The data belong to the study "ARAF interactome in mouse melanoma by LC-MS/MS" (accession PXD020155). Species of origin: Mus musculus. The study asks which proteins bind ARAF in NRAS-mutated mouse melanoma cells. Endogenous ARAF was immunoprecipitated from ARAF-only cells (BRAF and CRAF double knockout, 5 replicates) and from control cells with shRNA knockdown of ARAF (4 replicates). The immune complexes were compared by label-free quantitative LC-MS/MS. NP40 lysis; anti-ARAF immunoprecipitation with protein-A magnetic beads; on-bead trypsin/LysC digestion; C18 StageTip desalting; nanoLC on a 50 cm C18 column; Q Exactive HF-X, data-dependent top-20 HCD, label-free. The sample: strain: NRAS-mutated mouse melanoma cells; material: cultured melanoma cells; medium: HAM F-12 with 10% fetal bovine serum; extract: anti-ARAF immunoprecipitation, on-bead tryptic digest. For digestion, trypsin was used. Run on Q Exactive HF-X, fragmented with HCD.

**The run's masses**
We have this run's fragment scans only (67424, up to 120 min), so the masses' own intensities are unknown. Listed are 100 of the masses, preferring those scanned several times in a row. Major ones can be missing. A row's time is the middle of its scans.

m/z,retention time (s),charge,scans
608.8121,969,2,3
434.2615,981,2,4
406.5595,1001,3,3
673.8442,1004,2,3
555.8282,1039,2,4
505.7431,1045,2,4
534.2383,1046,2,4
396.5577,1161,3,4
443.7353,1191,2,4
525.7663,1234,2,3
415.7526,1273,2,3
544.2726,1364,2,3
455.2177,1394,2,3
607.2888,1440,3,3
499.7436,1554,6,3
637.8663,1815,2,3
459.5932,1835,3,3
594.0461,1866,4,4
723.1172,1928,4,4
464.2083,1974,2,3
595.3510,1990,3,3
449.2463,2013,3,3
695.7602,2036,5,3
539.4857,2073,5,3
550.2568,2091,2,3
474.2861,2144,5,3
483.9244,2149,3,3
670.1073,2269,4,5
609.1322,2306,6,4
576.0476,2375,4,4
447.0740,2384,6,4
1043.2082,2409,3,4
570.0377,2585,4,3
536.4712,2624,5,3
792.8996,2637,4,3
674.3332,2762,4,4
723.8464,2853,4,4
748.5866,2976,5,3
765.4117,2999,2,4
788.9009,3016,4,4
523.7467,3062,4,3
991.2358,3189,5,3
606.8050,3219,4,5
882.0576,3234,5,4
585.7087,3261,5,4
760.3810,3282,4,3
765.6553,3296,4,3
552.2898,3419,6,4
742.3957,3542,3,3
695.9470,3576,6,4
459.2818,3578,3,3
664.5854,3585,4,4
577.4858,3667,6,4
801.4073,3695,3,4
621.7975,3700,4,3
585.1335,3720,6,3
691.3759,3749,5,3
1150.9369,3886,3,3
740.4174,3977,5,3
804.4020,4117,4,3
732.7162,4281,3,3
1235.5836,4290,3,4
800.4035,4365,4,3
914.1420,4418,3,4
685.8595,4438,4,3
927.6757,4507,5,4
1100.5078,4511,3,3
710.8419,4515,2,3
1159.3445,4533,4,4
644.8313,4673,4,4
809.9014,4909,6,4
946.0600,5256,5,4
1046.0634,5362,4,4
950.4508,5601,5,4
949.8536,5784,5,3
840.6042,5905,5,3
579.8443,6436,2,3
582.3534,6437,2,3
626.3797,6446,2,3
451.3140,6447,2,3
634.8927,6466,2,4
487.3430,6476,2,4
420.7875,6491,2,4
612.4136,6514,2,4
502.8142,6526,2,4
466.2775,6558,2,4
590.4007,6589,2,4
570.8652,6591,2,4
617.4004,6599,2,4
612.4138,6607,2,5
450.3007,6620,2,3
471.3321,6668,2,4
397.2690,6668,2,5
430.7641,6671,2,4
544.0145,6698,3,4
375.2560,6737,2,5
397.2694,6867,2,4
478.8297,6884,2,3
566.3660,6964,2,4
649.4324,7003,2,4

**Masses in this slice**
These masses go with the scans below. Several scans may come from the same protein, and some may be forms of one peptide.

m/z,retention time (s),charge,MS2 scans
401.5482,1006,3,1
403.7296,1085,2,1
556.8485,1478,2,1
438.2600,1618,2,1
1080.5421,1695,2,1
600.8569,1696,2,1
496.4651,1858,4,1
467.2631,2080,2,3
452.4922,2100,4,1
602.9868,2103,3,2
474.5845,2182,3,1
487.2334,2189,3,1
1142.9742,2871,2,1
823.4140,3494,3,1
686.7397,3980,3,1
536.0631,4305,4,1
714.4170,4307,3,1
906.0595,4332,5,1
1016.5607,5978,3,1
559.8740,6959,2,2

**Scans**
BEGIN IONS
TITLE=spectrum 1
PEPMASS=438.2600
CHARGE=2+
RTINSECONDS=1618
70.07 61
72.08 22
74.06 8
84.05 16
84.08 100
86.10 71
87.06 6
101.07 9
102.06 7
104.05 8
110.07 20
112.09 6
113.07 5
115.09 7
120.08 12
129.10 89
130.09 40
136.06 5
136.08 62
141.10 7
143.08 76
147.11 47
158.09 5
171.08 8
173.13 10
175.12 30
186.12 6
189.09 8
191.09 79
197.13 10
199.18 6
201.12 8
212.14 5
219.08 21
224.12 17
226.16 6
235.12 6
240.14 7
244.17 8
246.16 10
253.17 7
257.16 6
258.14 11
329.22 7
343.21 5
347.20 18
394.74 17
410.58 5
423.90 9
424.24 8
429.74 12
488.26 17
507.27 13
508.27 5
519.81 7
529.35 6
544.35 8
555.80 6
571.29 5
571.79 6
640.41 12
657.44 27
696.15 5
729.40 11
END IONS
Annotation: 147.11: y1 +K, 544.35: y4 +RLQ, 657.44: y5 +L, 329.22: y5^2, 394.74: y6^2 +M, 219.08: b2 +SM, 488.26: b4 +LR, 729.40: b6 +LQ, 129.10: y1-H2O, 130.09: y1-NH3, 257.16: y2-H2O, 258.14: y2-NH3, 640.41: y5-NH3, 191.09: a2, 429.74: p-NH3^2, 84.05: imm Q-NH3, 84.08: imm K-NH3, 86.10: imm L/I, 101.07: imm Q, 104.05: imm M, 112.09: imm R-NH3
Best hit: SMLRLQK, 98%

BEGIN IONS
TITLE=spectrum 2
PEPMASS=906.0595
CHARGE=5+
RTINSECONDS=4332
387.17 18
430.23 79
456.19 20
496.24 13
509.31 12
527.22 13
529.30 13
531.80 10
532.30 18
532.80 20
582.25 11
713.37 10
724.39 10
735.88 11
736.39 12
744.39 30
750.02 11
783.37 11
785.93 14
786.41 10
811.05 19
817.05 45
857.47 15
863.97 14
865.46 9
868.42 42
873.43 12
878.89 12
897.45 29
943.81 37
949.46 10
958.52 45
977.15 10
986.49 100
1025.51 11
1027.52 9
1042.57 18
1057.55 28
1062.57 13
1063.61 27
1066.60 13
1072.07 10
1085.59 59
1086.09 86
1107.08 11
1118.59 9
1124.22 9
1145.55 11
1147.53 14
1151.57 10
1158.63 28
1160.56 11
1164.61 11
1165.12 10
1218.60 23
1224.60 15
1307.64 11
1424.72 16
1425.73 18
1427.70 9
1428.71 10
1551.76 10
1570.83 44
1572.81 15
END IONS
Annotation: no ion series assigned
Best hit: not identified

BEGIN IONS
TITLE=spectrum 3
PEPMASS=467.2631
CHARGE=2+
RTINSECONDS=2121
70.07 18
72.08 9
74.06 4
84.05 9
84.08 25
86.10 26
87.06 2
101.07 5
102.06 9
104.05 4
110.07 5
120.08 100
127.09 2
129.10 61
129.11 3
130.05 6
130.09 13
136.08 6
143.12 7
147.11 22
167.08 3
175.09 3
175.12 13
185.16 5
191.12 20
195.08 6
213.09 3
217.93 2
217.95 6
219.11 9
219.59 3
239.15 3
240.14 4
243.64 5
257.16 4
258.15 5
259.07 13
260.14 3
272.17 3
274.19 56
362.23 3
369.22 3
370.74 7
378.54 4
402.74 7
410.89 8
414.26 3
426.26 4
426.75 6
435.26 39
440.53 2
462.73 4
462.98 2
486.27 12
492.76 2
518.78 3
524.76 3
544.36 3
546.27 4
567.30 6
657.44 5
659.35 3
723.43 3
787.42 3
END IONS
Against scan 1, the neutral mass is about 58.01 Da heavier. The peaks in common include scan 1's y1, y4 and y5. Moved by the same mass: that scan's b4 to 546.27, b6 to 787.42.
Annotation: 147.11: y1 +K, 544.36: y4 +RLQ, 657.44: y5 +L, 402.74: y6^2 +M[Oxidation], 130.05: b1 +[Acetyl]-S, 546.27: b4 +M[Oxidation]LR, 659.35: b5 +L, 787.42: b6 +Q, 129.10: y1-H2O, 130.09: y1-NH3, 257.16: y2-H2O, 258.15: y2-NH3, 370.74: y6-CH4SO^2, 213.09: b2-CH4SO, 259.07: b2-H2O, 102.06: a1, 435.26: p-CH4SO^2, 84.05: imm Q-NH3, 84.08: imm K-NH3, 86.10: imm L/I, 101.07: imm Q, 104.05: imm M, 129.11: imm R
Best hit: [Acetyl]-SM[Oxidation]LRLQK, 99%

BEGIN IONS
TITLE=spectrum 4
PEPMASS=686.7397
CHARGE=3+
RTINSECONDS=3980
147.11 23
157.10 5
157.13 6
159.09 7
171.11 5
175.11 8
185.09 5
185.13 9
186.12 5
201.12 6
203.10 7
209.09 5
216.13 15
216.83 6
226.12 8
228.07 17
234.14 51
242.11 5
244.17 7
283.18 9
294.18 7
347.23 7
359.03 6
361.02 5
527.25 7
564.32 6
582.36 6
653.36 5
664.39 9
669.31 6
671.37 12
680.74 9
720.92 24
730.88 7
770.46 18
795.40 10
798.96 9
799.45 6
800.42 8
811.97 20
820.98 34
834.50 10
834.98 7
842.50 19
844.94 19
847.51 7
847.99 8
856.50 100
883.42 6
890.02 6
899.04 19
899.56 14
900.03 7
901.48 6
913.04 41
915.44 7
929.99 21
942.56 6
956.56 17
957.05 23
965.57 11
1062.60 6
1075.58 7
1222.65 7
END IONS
Annotation: 147.11: y1 +K, 234.14: y2 +S, 347.23: y3 +I, 564.32: b9^2, 720.92: b12^2 +SLL, 770.46: b13^2 +V, 820.98: b14^2 +T, 856.50: b15^2 +A, 913.04: b16^2 +I, 956.56: b17^2 +S, 216.13: y2-H2O, 201.12: y4-NH3^2, 811.97: b14-H2O^2, 847.99: b15-NH3^2, 680.74: p-H2O^3, 157.13: int. AI-CO, 185.13: int. AI, 957.05: b17^2 isotope
Best hit: VYNPRIRVESLLVTAISK, 90%

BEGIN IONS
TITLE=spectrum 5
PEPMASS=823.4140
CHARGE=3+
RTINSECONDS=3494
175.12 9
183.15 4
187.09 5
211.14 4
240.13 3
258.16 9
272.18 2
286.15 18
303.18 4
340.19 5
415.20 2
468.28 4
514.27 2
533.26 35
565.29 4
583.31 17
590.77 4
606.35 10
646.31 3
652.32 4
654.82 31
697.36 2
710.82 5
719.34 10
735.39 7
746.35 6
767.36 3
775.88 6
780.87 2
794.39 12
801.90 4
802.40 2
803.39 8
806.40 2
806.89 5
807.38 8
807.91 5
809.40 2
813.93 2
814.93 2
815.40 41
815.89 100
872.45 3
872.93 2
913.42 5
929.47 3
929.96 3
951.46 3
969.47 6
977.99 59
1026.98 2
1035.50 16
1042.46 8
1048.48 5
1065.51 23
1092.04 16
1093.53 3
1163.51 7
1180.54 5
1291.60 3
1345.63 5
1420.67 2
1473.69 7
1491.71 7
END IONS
Annotation: 175.12: y1 +R, 807.91: y14^2, 872.45: y15^2 +E, 929.47: y16^2 +N, 977.99: y17^2 +P, 1035.50: y18^2 +D, 1092.04: y19^2 +L, 286.15: b2 +VW, 514.27: b4 +LD, 1026.98: b18^2, 969.47: y17-NH3^2, 1180.54: b10-H2O, 258.16: a2, 415.20: int. WLD
Best hit: VWLDPNETNEIANANSRQQIR, 90%

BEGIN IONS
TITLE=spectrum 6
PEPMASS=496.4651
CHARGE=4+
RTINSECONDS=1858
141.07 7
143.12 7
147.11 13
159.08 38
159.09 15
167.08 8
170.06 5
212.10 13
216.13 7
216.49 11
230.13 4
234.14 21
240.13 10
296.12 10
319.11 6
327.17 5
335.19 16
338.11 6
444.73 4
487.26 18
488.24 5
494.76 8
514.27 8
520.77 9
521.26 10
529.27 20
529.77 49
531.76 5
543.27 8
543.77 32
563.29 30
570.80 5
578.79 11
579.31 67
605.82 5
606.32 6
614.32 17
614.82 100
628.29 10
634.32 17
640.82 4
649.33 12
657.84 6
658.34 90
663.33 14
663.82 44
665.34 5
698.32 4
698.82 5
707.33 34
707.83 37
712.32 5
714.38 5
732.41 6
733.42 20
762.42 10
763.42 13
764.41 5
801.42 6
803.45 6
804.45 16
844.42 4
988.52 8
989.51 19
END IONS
Annotation: no ion series assigned
Best hit: no peptide assigned

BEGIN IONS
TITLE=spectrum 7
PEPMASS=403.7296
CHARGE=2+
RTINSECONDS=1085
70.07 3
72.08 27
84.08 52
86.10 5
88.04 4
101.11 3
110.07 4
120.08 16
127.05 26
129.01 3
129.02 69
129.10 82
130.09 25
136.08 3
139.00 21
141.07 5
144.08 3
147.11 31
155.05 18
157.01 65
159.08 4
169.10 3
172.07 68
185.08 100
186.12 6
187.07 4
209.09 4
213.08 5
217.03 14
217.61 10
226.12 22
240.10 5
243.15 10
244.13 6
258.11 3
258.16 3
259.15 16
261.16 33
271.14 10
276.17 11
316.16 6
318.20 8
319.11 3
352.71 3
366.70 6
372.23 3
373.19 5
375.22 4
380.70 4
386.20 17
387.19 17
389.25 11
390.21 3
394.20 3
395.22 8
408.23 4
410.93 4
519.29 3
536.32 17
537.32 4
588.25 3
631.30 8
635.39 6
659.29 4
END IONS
Annotation: 147.11: y1 +K, 261.16: y2 +N, 389.25: y3 +K, 536.32: y4 +F, 635.39: y5 +V, 318.20: y5^2, 375.22: y6^2 +N, 172.07: b2 +GN, 271.14: b3 +V, 129.10: y1-H2O, 130.09: y1-NH3, 244.13: y2-NH3, 372.23: y3-NH3, 519.29: y4-NH3, 366.70: y6-NH3^2, 155.05: b2-NH3, 144.08: a2, 243.15: a3, 395.22: p-NH3^2, 390.21: int. FKN, 72.08: imm V, 84.08: imm K-NH3, 101.11: imm K, 120.08: imm F
Best hit: GNVFKNK, 99%

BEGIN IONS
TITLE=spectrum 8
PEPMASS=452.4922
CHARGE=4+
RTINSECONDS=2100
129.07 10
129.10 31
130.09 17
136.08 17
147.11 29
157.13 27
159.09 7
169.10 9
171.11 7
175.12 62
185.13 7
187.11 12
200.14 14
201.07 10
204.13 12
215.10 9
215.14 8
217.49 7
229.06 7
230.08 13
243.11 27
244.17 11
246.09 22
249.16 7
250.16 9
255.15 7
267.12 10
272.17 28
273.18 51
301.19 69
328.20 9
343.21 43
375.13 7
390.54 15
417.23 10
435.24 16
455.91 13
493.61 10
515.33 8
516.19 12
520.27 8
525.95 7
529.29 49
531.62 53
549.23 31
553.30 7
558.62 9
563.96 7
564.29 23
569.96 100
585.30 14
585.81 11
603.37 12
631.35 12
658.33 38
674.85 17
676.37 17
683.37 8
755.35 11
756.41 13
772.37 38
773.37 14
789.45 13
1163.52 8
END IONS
Annotation: 175.12: y1 +R, 273.18: y4^2 +TLR, 683.37: y11^2, 455.91: y11^3, 493.61: y12^3 +L, 531.62: y13^3 +N, 569.96: y14^3 +D, 215.10: b2 +VD, 674.85: y11-NH3^2, 187.11: a2, 136.08: imm Y
Best hit: VDNLTYRTSPDTLRR, 90%
Probable co-eluting peptide: MNEWAPR (2+, m/z 452.21): 246.09: b2, 272.17: y2, 343.21: y3, 375.13: b3, 529.29: y4, 658.33: y5, 772.37: y6

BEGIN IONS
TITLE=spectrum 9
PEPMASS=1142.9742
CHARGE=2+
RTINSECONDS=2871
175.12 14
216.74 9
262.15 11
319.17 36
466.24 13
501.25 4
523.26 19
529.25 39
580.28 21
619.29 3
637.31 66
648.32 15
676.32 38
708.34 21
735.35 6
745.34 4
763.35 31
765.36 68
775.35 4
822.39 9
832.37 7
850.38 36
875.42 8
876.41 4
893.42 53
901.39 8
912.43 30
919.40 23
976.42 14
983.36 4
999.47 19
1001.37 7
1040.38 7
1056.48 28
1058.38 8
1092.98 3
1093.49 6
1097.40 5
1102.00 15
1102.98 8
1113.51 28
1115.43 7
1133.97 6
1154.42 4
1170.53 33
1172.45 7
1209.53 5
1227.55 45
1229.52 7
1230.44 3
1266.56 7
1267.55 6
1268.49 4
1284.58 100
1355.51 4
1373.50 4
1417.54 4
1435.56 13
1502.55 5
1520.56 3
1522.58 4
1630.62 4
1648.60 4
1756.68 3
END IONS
Annotation: 175.12: y1 +R, 262.15: y2 +S, 319.17: y3 +G, 466.24: y4 +F, 523.26: y5 +G, 580.28: y6 +G, 637.31: y7 +G, 708.34: y8 +A, 765.36: y9 +G, 912.43: y10 +F, 999.47: y11 +S, 1056.48: y12 +G, 1113.51: y13 +G, 1170.53: y14 +G, 1227.55: y15 +G, 1284.58: y16 +G, 1435.56: y17 +C[Trioxidation], 1522.58: y18 +S, 529.25: b7, 676.32: b8 +F, 763.35: b9 +S, 850.38: b10 +S, 1001.37: b11 +C[Trioxidation], 1115.43: b13 +GG, 1172.45: b14 +G, 1373.50: b17 +GGS, 619.29: y7-H2O, 1209.53: y15-H2O, 1266.56: y16-H2O, 1267.55: y16-NH3, 1417.54: y17-H2O, 745.34: b9-H2O, 832.37: b10-H2O, 983.36: b11-H2O, 1040.38: b12-H2O, 1097.40: b13-H2O, 1154.42: b14-H2O, 1355.51: b17-H2O, 1630.62: b20-H2O, 501.25: a7, 648.32: a8, 735.35: a9, 822.39: a10, 1133.97: p-H2O^2
Best hit: SGGGGGRFSSC[Trioxidation]GGGGGSFGAGGGFGSR, 90%

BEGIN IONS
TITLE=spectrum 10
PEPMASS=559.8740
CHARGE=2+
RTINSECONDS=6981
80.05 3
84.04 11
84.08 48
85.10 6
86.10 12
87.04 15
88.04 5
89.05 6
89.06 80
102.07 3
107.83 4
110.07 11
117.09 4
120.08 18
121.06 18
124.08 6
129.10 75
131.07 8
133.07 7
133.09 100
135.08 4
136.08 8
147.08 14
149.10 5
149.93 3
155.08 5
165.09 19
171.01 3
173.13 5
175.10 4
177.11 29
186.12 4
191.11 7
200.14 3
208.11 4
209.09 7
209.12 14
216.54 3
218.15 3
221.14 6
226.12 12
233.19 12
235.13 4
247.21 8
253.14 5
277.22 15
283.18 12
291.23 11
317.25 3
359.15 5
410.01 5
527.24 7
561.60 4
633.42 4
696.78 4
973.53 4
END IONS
Annotation: no ion series assigned
Best hit: not identified

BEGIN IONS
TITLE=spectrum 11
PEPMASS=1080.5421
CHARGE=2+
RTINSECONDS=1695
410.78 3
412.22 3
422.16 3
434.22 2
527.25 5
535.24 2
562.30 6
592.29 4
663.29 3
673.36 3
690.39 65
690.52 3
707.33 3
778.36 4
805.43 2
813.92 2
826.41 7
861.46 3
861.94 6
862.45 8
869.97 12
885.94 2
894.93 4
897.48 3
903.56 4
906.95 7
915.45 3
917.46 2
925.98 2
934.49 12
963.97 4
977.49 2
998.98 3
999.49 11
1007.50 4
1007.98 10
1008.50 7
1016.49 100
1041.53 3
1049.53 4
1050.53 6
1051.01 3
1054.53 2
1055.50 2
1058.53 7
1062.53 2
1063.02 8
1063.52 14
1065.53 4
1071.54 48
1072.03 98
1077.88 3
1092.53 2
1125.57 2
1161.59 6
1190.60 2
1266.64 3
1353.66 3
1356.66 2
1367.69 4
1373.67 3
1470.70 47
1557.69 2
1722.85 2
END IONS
Annotation: 690.39: y6, 805.43: y7 +D, 862.45: y8 +G, 999.49: y9 +H, 869.97: y16^2, 934.49: y17^2 +E, 422.16: b3 +YEE, 535.24: b4 +L, 663.29: b5 +Q, 1161.59: b10, 1470.70: b13 +HGD, 906.95: b16^2 +SVR, 963.97: b17^2 +N, 1007.50: b18^2 +S, 673.36: y6-NH3, 1266.64: y12-NH3, 1367.69: y13-NH3, 861.46: y16-NH3^2, 925.98: y17-NH3^2, 998.98: b18-NH3^2, 1071.54: p-H2O^2, 1072.03: p-NH3^2
Best hit: YEELQITAGRHGDSVRNSK, 99%

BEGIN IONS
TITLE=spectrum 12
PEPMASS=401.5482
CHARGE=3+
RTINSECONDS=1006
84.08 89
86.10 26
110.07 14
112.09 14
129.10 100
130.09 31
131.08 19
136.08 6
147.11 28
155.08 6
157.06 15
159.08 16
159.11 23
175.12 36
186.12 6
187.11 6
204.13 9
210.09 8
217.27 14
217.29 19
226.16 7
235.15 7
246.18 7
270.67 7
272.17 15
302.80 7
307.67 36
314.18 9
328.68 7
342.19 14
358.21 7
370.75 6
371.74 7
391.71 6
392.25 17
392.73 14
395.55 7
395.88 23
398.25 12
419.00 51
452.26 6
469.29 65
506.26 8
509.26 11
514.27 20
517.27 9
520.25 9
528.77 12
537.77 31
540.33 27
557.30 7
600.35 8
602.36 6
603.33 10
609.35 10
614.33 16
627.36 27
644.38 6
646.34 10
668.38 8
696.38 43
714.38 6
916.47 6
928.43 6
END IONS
Annotation: 147.11: y1 +K, 187.11: y3^2 +PE, 916.47: y8, 509.26: y9^2 +T, 537.77: y10^2 +G, 186.12: b2 +KG, 528.77: b10^2, 129.10: y1-H2O, 130.09: y1-NH3, 520.25: b10-NH3^2, 395.88: p-NH3^3, 84.08: imm K-NH3, 112.09: imm R-NH3
Best hit: KGTANARMPEK, 99%

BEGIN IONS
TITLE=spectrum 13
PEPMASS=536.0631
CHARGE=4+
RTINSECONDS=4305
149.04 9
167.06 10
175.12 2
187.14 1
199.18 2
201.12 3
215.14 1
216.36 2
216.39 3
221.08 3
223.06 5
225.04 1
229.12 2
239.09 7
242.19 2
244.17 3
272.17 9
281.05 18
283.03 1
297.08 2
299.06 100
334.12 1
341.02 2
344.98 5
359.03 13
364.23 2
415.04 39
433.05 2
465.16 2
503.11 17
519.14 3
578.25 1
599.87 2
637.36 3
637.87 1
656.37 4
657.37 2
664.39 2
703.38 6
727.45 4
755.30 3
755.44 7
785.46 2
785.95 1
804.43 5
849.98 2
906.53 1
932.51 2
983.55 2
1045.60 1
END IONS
Annotation: 244.17: y2 +PK, 703.38: y7, 804.43: y8 +T, 932.51: y9 +K, 1045.60: y10 +L, 637.36: y12^2 +DI, 656.37: b6, 755.44: b7 +V, 983.55: b9 +LD, 199.18: a2, 727.45: a7
Best hit: ILREGSVLDILKTPGFASPK, 90%

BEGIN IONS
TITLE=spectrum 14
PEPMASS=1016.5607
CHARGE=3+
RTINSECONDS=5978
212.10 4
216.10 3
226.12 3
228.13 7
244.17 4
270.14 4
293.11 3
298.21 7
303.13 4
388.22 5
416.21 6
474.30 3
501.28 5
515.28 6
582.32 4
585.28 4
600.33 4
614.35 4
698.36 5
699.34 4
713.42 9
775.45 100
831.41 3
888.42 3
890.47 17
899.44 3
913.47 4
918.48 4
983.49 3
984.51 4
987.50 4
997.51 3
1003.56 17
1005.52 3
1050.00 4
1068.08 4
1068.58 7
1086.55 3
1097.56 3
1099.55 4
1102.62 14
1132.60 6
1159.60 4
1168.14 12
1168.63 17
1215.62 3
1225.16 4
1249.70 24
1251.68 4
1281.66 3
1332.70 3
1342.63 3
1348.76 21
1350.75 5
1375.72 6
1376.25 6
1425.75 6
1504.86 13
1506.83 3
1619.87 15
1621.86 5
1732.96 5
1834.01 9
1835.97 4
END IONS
Annotation: 474.30: y4, 775.45: y7 +PGF, 388.22: y7^2, 890.47: y8 +D, 1003.56: y9 +I, 1102.62: y10 +V, 1249.70: y11 +F, 1348.76: y12 +V, 1504.86: y14 +GV, 1619.87: y15 +D, 1732.96: y16 +I, 1834.01: y17 +T, 1068.08: y20^2 +TSL, 1132.60: y21^2 +E, 1168.14: y22^2 +A, 1375.72: y26^2, 298.21: b3 +VVV, 600.33: b6 +STN, 713.42: b7 +I, 1159.60: y22-NH3^2, 582.32: b6-H2O, 997.51: b10-NH3, 216.10: int. TN, 228.13: int. NI, 303.13: int. STN, 416.21: int. STNI, 1068.58: y20^2 isotope
Best hit: VVVSTNIAETSLTIDGVVFVIDPGFAKQK, 99%

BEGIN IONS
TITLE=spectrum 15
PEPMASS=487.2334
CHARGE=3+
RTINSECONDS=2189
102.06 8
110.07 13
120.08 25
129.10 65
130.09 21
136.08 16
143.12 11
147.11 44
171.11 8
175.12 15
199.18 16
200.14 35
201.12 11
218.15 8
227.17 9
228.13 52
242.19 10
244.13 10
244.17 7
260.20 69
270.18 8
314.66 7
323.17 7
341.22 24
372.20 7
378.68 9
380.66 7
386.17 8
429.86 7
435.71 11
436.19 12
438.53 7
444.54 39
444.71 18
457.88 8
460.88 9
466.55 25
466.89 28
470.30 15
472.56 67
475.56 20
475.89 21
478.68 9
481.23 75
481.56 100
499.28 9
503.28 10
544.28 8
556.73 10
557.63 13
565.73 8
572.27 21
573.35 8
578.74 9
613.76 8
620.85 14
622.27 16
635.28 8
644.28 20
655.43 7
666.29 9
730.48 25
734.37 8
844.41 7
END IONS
Annotation: 147.11: y1 +K, 260.20: y2 +I, 444.71: y7^2, 372.20: b3 +RTN, 572.27: b5 +AE, 129.10: y1-H2O, 130.09: y1-NH3, 242.19: y2-H2O, 378.68: y6-H2O^2, 435.71: y7-H2O^2, 436.19: y7-NH3^2, 544.28: a5, 481.23: p-H2O^3, 481.56: p-NH3^3, 102.06: imm E, 120.08: imm F
Best hit: RTNAENEFVTIK + a calcium ion in place of two protons (+37.947 Da) (site open), 40%

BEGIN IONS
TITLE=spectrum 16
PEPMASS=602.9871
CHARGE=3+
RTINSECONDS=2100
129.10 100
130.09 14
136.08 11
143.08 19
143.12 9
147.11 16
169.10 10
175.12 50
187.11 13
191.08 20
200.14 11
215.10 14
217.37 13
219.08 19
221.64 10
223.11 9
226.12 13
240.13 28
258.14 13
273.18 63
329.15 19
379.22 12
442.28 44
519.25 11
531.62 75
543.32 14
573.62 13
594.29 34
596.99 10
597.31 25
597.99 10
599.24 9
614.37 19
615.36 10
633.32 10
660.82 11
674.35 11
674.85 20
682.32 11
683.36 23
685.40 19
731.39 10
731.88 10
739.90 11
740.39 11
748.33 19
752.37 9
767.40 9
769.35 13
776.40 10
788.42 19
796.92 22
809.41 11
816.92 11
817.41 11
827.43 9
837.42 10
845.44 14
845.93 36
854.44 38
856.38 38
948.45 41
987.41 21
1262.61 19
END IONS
The same neutral mass as scan 8, in a different charge state and at about the same time. The peaks in common include scan 8's b2, y1, y4^2, y11^2 and y13^3.
Annotation: 175.12: y1 +R, 273.18: y4^2 +TLR, 379.22: y6^2 +PD, 683.36: y11^2, 739.90: y12^2 +L, 796.92: y13^2 +N, 531.62: y13^3, 854.44: y14^2 +D, 215.10: b2 +VD, 329.15: b3 +N, 1262.61: b11, 682.32: b12^2 +T, 816.92: b14^2 +LR, 827.43: y7-NH3, 674.35: y11-H2O^2, 674.85: y11-NH3^2, 731.39: y12-NH3^2, 788.42: y13-NH3^2, 845.44: y14-H2O^2, 845.93: y14-NH3^2, 187.11: a2, 596.99: p-H2O^3, 597.31: p-NH3^3, 136.08: imm Y
Best hit: VDNLTYRTSPDTLRR, 99%

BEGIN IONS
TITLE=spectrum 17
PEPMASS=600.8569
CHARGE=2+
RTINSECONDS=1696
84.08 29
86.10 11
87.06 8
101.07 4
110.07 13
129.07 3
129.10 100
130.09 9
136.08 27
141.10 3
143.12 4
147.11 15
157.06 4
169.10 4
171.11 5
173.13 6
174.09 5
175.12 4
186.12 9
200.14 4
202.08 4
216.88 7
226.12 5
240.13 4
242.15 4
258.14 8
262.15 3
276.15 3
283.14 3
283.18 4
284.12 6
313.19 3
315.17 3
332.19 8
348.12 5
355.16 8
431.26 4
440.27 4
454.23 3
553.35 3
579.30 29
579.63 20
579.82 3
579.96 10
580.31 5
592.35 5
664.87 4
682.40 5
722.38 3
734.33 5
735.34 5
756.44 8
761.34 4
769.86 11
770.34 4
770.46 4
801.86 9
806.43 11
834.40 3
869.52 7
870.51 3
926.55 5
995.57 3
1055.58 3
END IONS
Annotation: 147.11: y1 +K, 332.19: y3 +GQ, 431.26: y4 +V, 315.17: b3 +SIN, 770.46: b7, 869.52: b8 +V, 926.55: b9 +G, 129.10: y1-H2O, 130.09: y1-NH3, 258.14: y2-NH3, 173.13: a2, 592.35: p-NH3^2, 84.08: imm K-NH3, 86.10: imm L/I, 87.06: imm N, 101.07: imm Q
Best hit: SINRSLVVGQK, 99%

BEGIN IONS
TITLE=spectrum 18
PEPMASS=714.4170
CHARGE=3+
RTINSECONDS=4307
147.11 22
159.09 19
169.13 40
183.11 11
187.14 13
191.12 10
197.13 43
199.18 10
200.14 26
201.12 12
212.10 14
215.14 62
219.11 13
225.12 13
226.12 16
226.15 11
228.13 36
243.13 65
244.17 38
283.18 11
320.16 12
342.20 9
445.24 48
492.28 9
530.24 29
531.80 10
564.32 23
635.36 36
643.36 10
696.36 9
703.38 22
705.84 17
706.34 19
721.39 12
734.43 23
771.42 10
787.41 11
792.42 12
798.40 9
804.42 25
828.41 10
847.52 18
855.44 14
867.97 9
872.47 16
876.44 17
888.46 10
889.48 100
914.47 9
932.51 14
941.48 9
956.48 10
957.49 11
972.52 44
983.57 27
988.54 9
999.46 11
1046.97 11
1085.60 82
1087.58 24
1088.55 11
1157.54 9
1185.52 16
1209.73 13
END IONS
Same neutral mass as scan 13, at another charge and at about the same time. Recurring here: that scan's y2, y7, y8 and y9.
Annotation: 147.11: y1 +K, 244.17: y2 +P, 703.38: y7, 804.42: y8 +T, 932.51: y9 +K, 983.57: b9, 492.28: b9^2, 1209.73: b11 +IL, 226.15: y2-H2O, 787.41: y8-NH3, 734.43: y14-H2O^2, 199.18: a2
Best hit: ILREGSVLDILKTPGFASPK, 90%

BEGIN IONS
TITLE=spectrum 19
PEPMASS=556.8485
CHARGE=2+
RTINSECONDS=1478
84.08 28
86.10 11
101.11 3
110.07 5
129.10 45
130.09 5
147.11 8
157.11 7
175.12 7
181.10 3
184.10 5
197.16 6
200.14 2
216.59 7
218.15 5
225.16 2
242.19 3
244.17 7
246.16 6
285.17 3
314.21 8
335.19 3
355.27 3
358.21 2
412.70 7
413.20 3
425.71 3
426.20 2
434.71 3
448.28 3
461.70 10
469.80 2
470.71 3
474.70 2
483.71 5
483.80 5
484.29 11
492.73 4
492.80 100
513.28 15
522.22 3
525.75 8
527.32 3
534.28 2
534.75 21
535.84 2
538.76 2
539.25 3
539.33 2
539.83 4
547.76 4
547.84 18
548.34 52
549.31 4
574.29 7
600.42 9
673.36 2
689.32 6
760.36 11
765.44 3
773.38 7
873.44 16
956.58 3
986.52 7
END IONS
Annotation: 147.11: y1 +K, 218.15: y2 +A, 600.42: y5 +RII, 956.58: y8 +QLD, 285.17: b2 +RQ, 513.28: b4 +LD, 335.19: b5^2 +R, 448.28: b7^2 +II, 483.80: b8^2 +A, 129.10: y1-H2O, 130.09: y1-NH3, 200.14: y2-H2O, 314.21: y3-NH3, 765.44: b6-NH3, 547.84: p-H2O^2, 548.34: p-NH3^2, 84.08: imm K-NH3, 86.10: imm L/I, 101.11: imm K
Best hit: RQLDRIIAK, 99%

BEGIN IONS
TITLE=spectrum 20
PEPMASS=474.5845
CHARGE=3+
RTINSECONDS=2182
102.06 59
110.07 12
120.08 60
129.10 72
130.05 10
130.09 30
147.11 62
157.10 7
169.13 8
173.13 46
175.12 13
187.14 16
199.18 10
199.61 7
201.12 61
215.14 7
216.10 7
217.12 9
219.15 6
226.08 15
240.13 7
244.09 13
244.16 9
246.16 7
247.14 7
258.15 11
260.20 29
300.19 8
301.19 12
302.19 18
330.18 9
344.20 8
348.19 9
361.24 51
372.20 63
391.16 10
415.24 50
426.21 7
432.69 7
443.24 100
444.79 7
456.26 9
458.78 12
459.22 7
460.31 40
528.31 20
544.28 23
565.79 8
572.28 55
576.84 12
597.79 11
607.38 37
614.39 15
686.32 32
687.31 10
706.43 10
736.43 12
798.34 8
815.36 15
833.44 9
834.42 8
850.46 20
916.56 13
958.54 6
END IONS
Annotation: 147.11: y1 +K, 260.20: y2 +I, 361.24: y3 +T, 460.31: y4 +V, 607.38: y5 +F, 736.43: y6 +E, 850.46: y7 +N, 258.15: b2 +RT, 372.20: b3 +N, 443.24: b4 +A, 572.28: b5 +E, 686.32: b6 +N, 815.36: b7 +E, 129.10: y1-H2O, 130.09: y1-NH3, 833.44: y7-NH3, 426.21: b4-NH3, 798.34: b7-NH3, 344.20: a3, 415.24: a4, 544.28: a5, 173.13: int. VT-CO, 187.14: int. TI-CO, 201.12: int. VT, 215.14: int. TI, 216.10: int. TN, 219.15: int. FV-CO, 226.08: int. EN-H2O, 244.09: int. EN, 247.14: int. FV, 330.18: int. FVT-H2O, 348.19: int. FVT, 391.16: int. NEF, 102.06: imm E, 120.08: imm F
Best hit: RTNAENEFVTIK, 99%

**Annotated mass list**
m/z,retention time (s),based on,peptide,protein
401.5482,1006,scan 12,KGTANARMPEK,Rpl19
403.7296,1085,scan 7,GNVFKNK,Rpl19
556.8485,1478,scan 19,RQLDRIIAK,Dhx15
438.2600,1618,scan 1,SMLRLQK,Rpl19
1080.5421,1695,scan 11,YEELQITAGRHGDSVRNSK,"KRT1 of Homo sapiens (or a close relative), a contaminant"
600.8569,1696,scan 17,SINRSLVVGQK,Tgm2
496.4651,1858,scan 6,not assigned,-
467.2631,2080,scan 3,[Acetyl]-SM[Oxidation]LRLQK,Rpl19
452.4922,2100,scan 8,VDNLTYRTSPDTLRR,Srsf2
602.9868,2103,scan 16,VDNLTYRTSPDTLRR,Srsf2
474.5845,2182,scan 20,RTNAENEFVTIK,"KRT1 of Homo sapiens (or a close relative), a contaminant"
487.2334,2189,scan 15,RTNAENEFVTIK with a calcium ion in place of two protons (+37.947 Da); the site is not settled (only a guess),"KRT1 of Homo sapiens (or a close relative), a contaminant, if the peptide is right"
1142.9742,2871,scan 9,SGGGGGRFSSC[Trioxidation]GGGGGSFGAGGGFGSR,"KRT1 of Homo sapiens (or a close relative), a contaminant"
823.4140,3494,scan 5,VWLDPNETNEIANANSRQQIR,Rpl19
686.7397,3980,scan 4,VYNPRIRVESLLVTAISK,Dhx15
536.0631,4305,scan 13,ILREGSVLDILKTPGFASPK,Nup153
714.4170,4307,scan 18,ILREGSVLDILKTPGFASPK,Nup153
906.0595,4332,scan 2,not assigned,-
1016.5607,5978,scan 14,VVVSTNIAETSLTIDGVVFVIDPGFAKQK,Dhx15
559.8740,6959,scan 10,not assigned,-

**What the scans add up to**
- Scans 1, 3, 5, 7 and 12: 4 peptides of Large ribosomal subunit protein eL19 (Rpl19, P84099). These scans cover residues 2-8, 22-42, 82-92 and 129-135 of its 196 residues.
- Scans 4, 14 and 19: 3 peptides of ATP-dependent RNA helicase DHX15 (Dhx15, O35286). These scans cover residues 417-463 and 778-786 of its 795 residues.
- Scans 9, 11 and 20: 3 peptides of Keratin, type II cytoskeletal 1 (KRT1, P04264, Homo sapiens), a common contaminant. These scans cover residues 39-65, 277-288 and 377-395 of its 644 residues. Scan 15 may belong here too.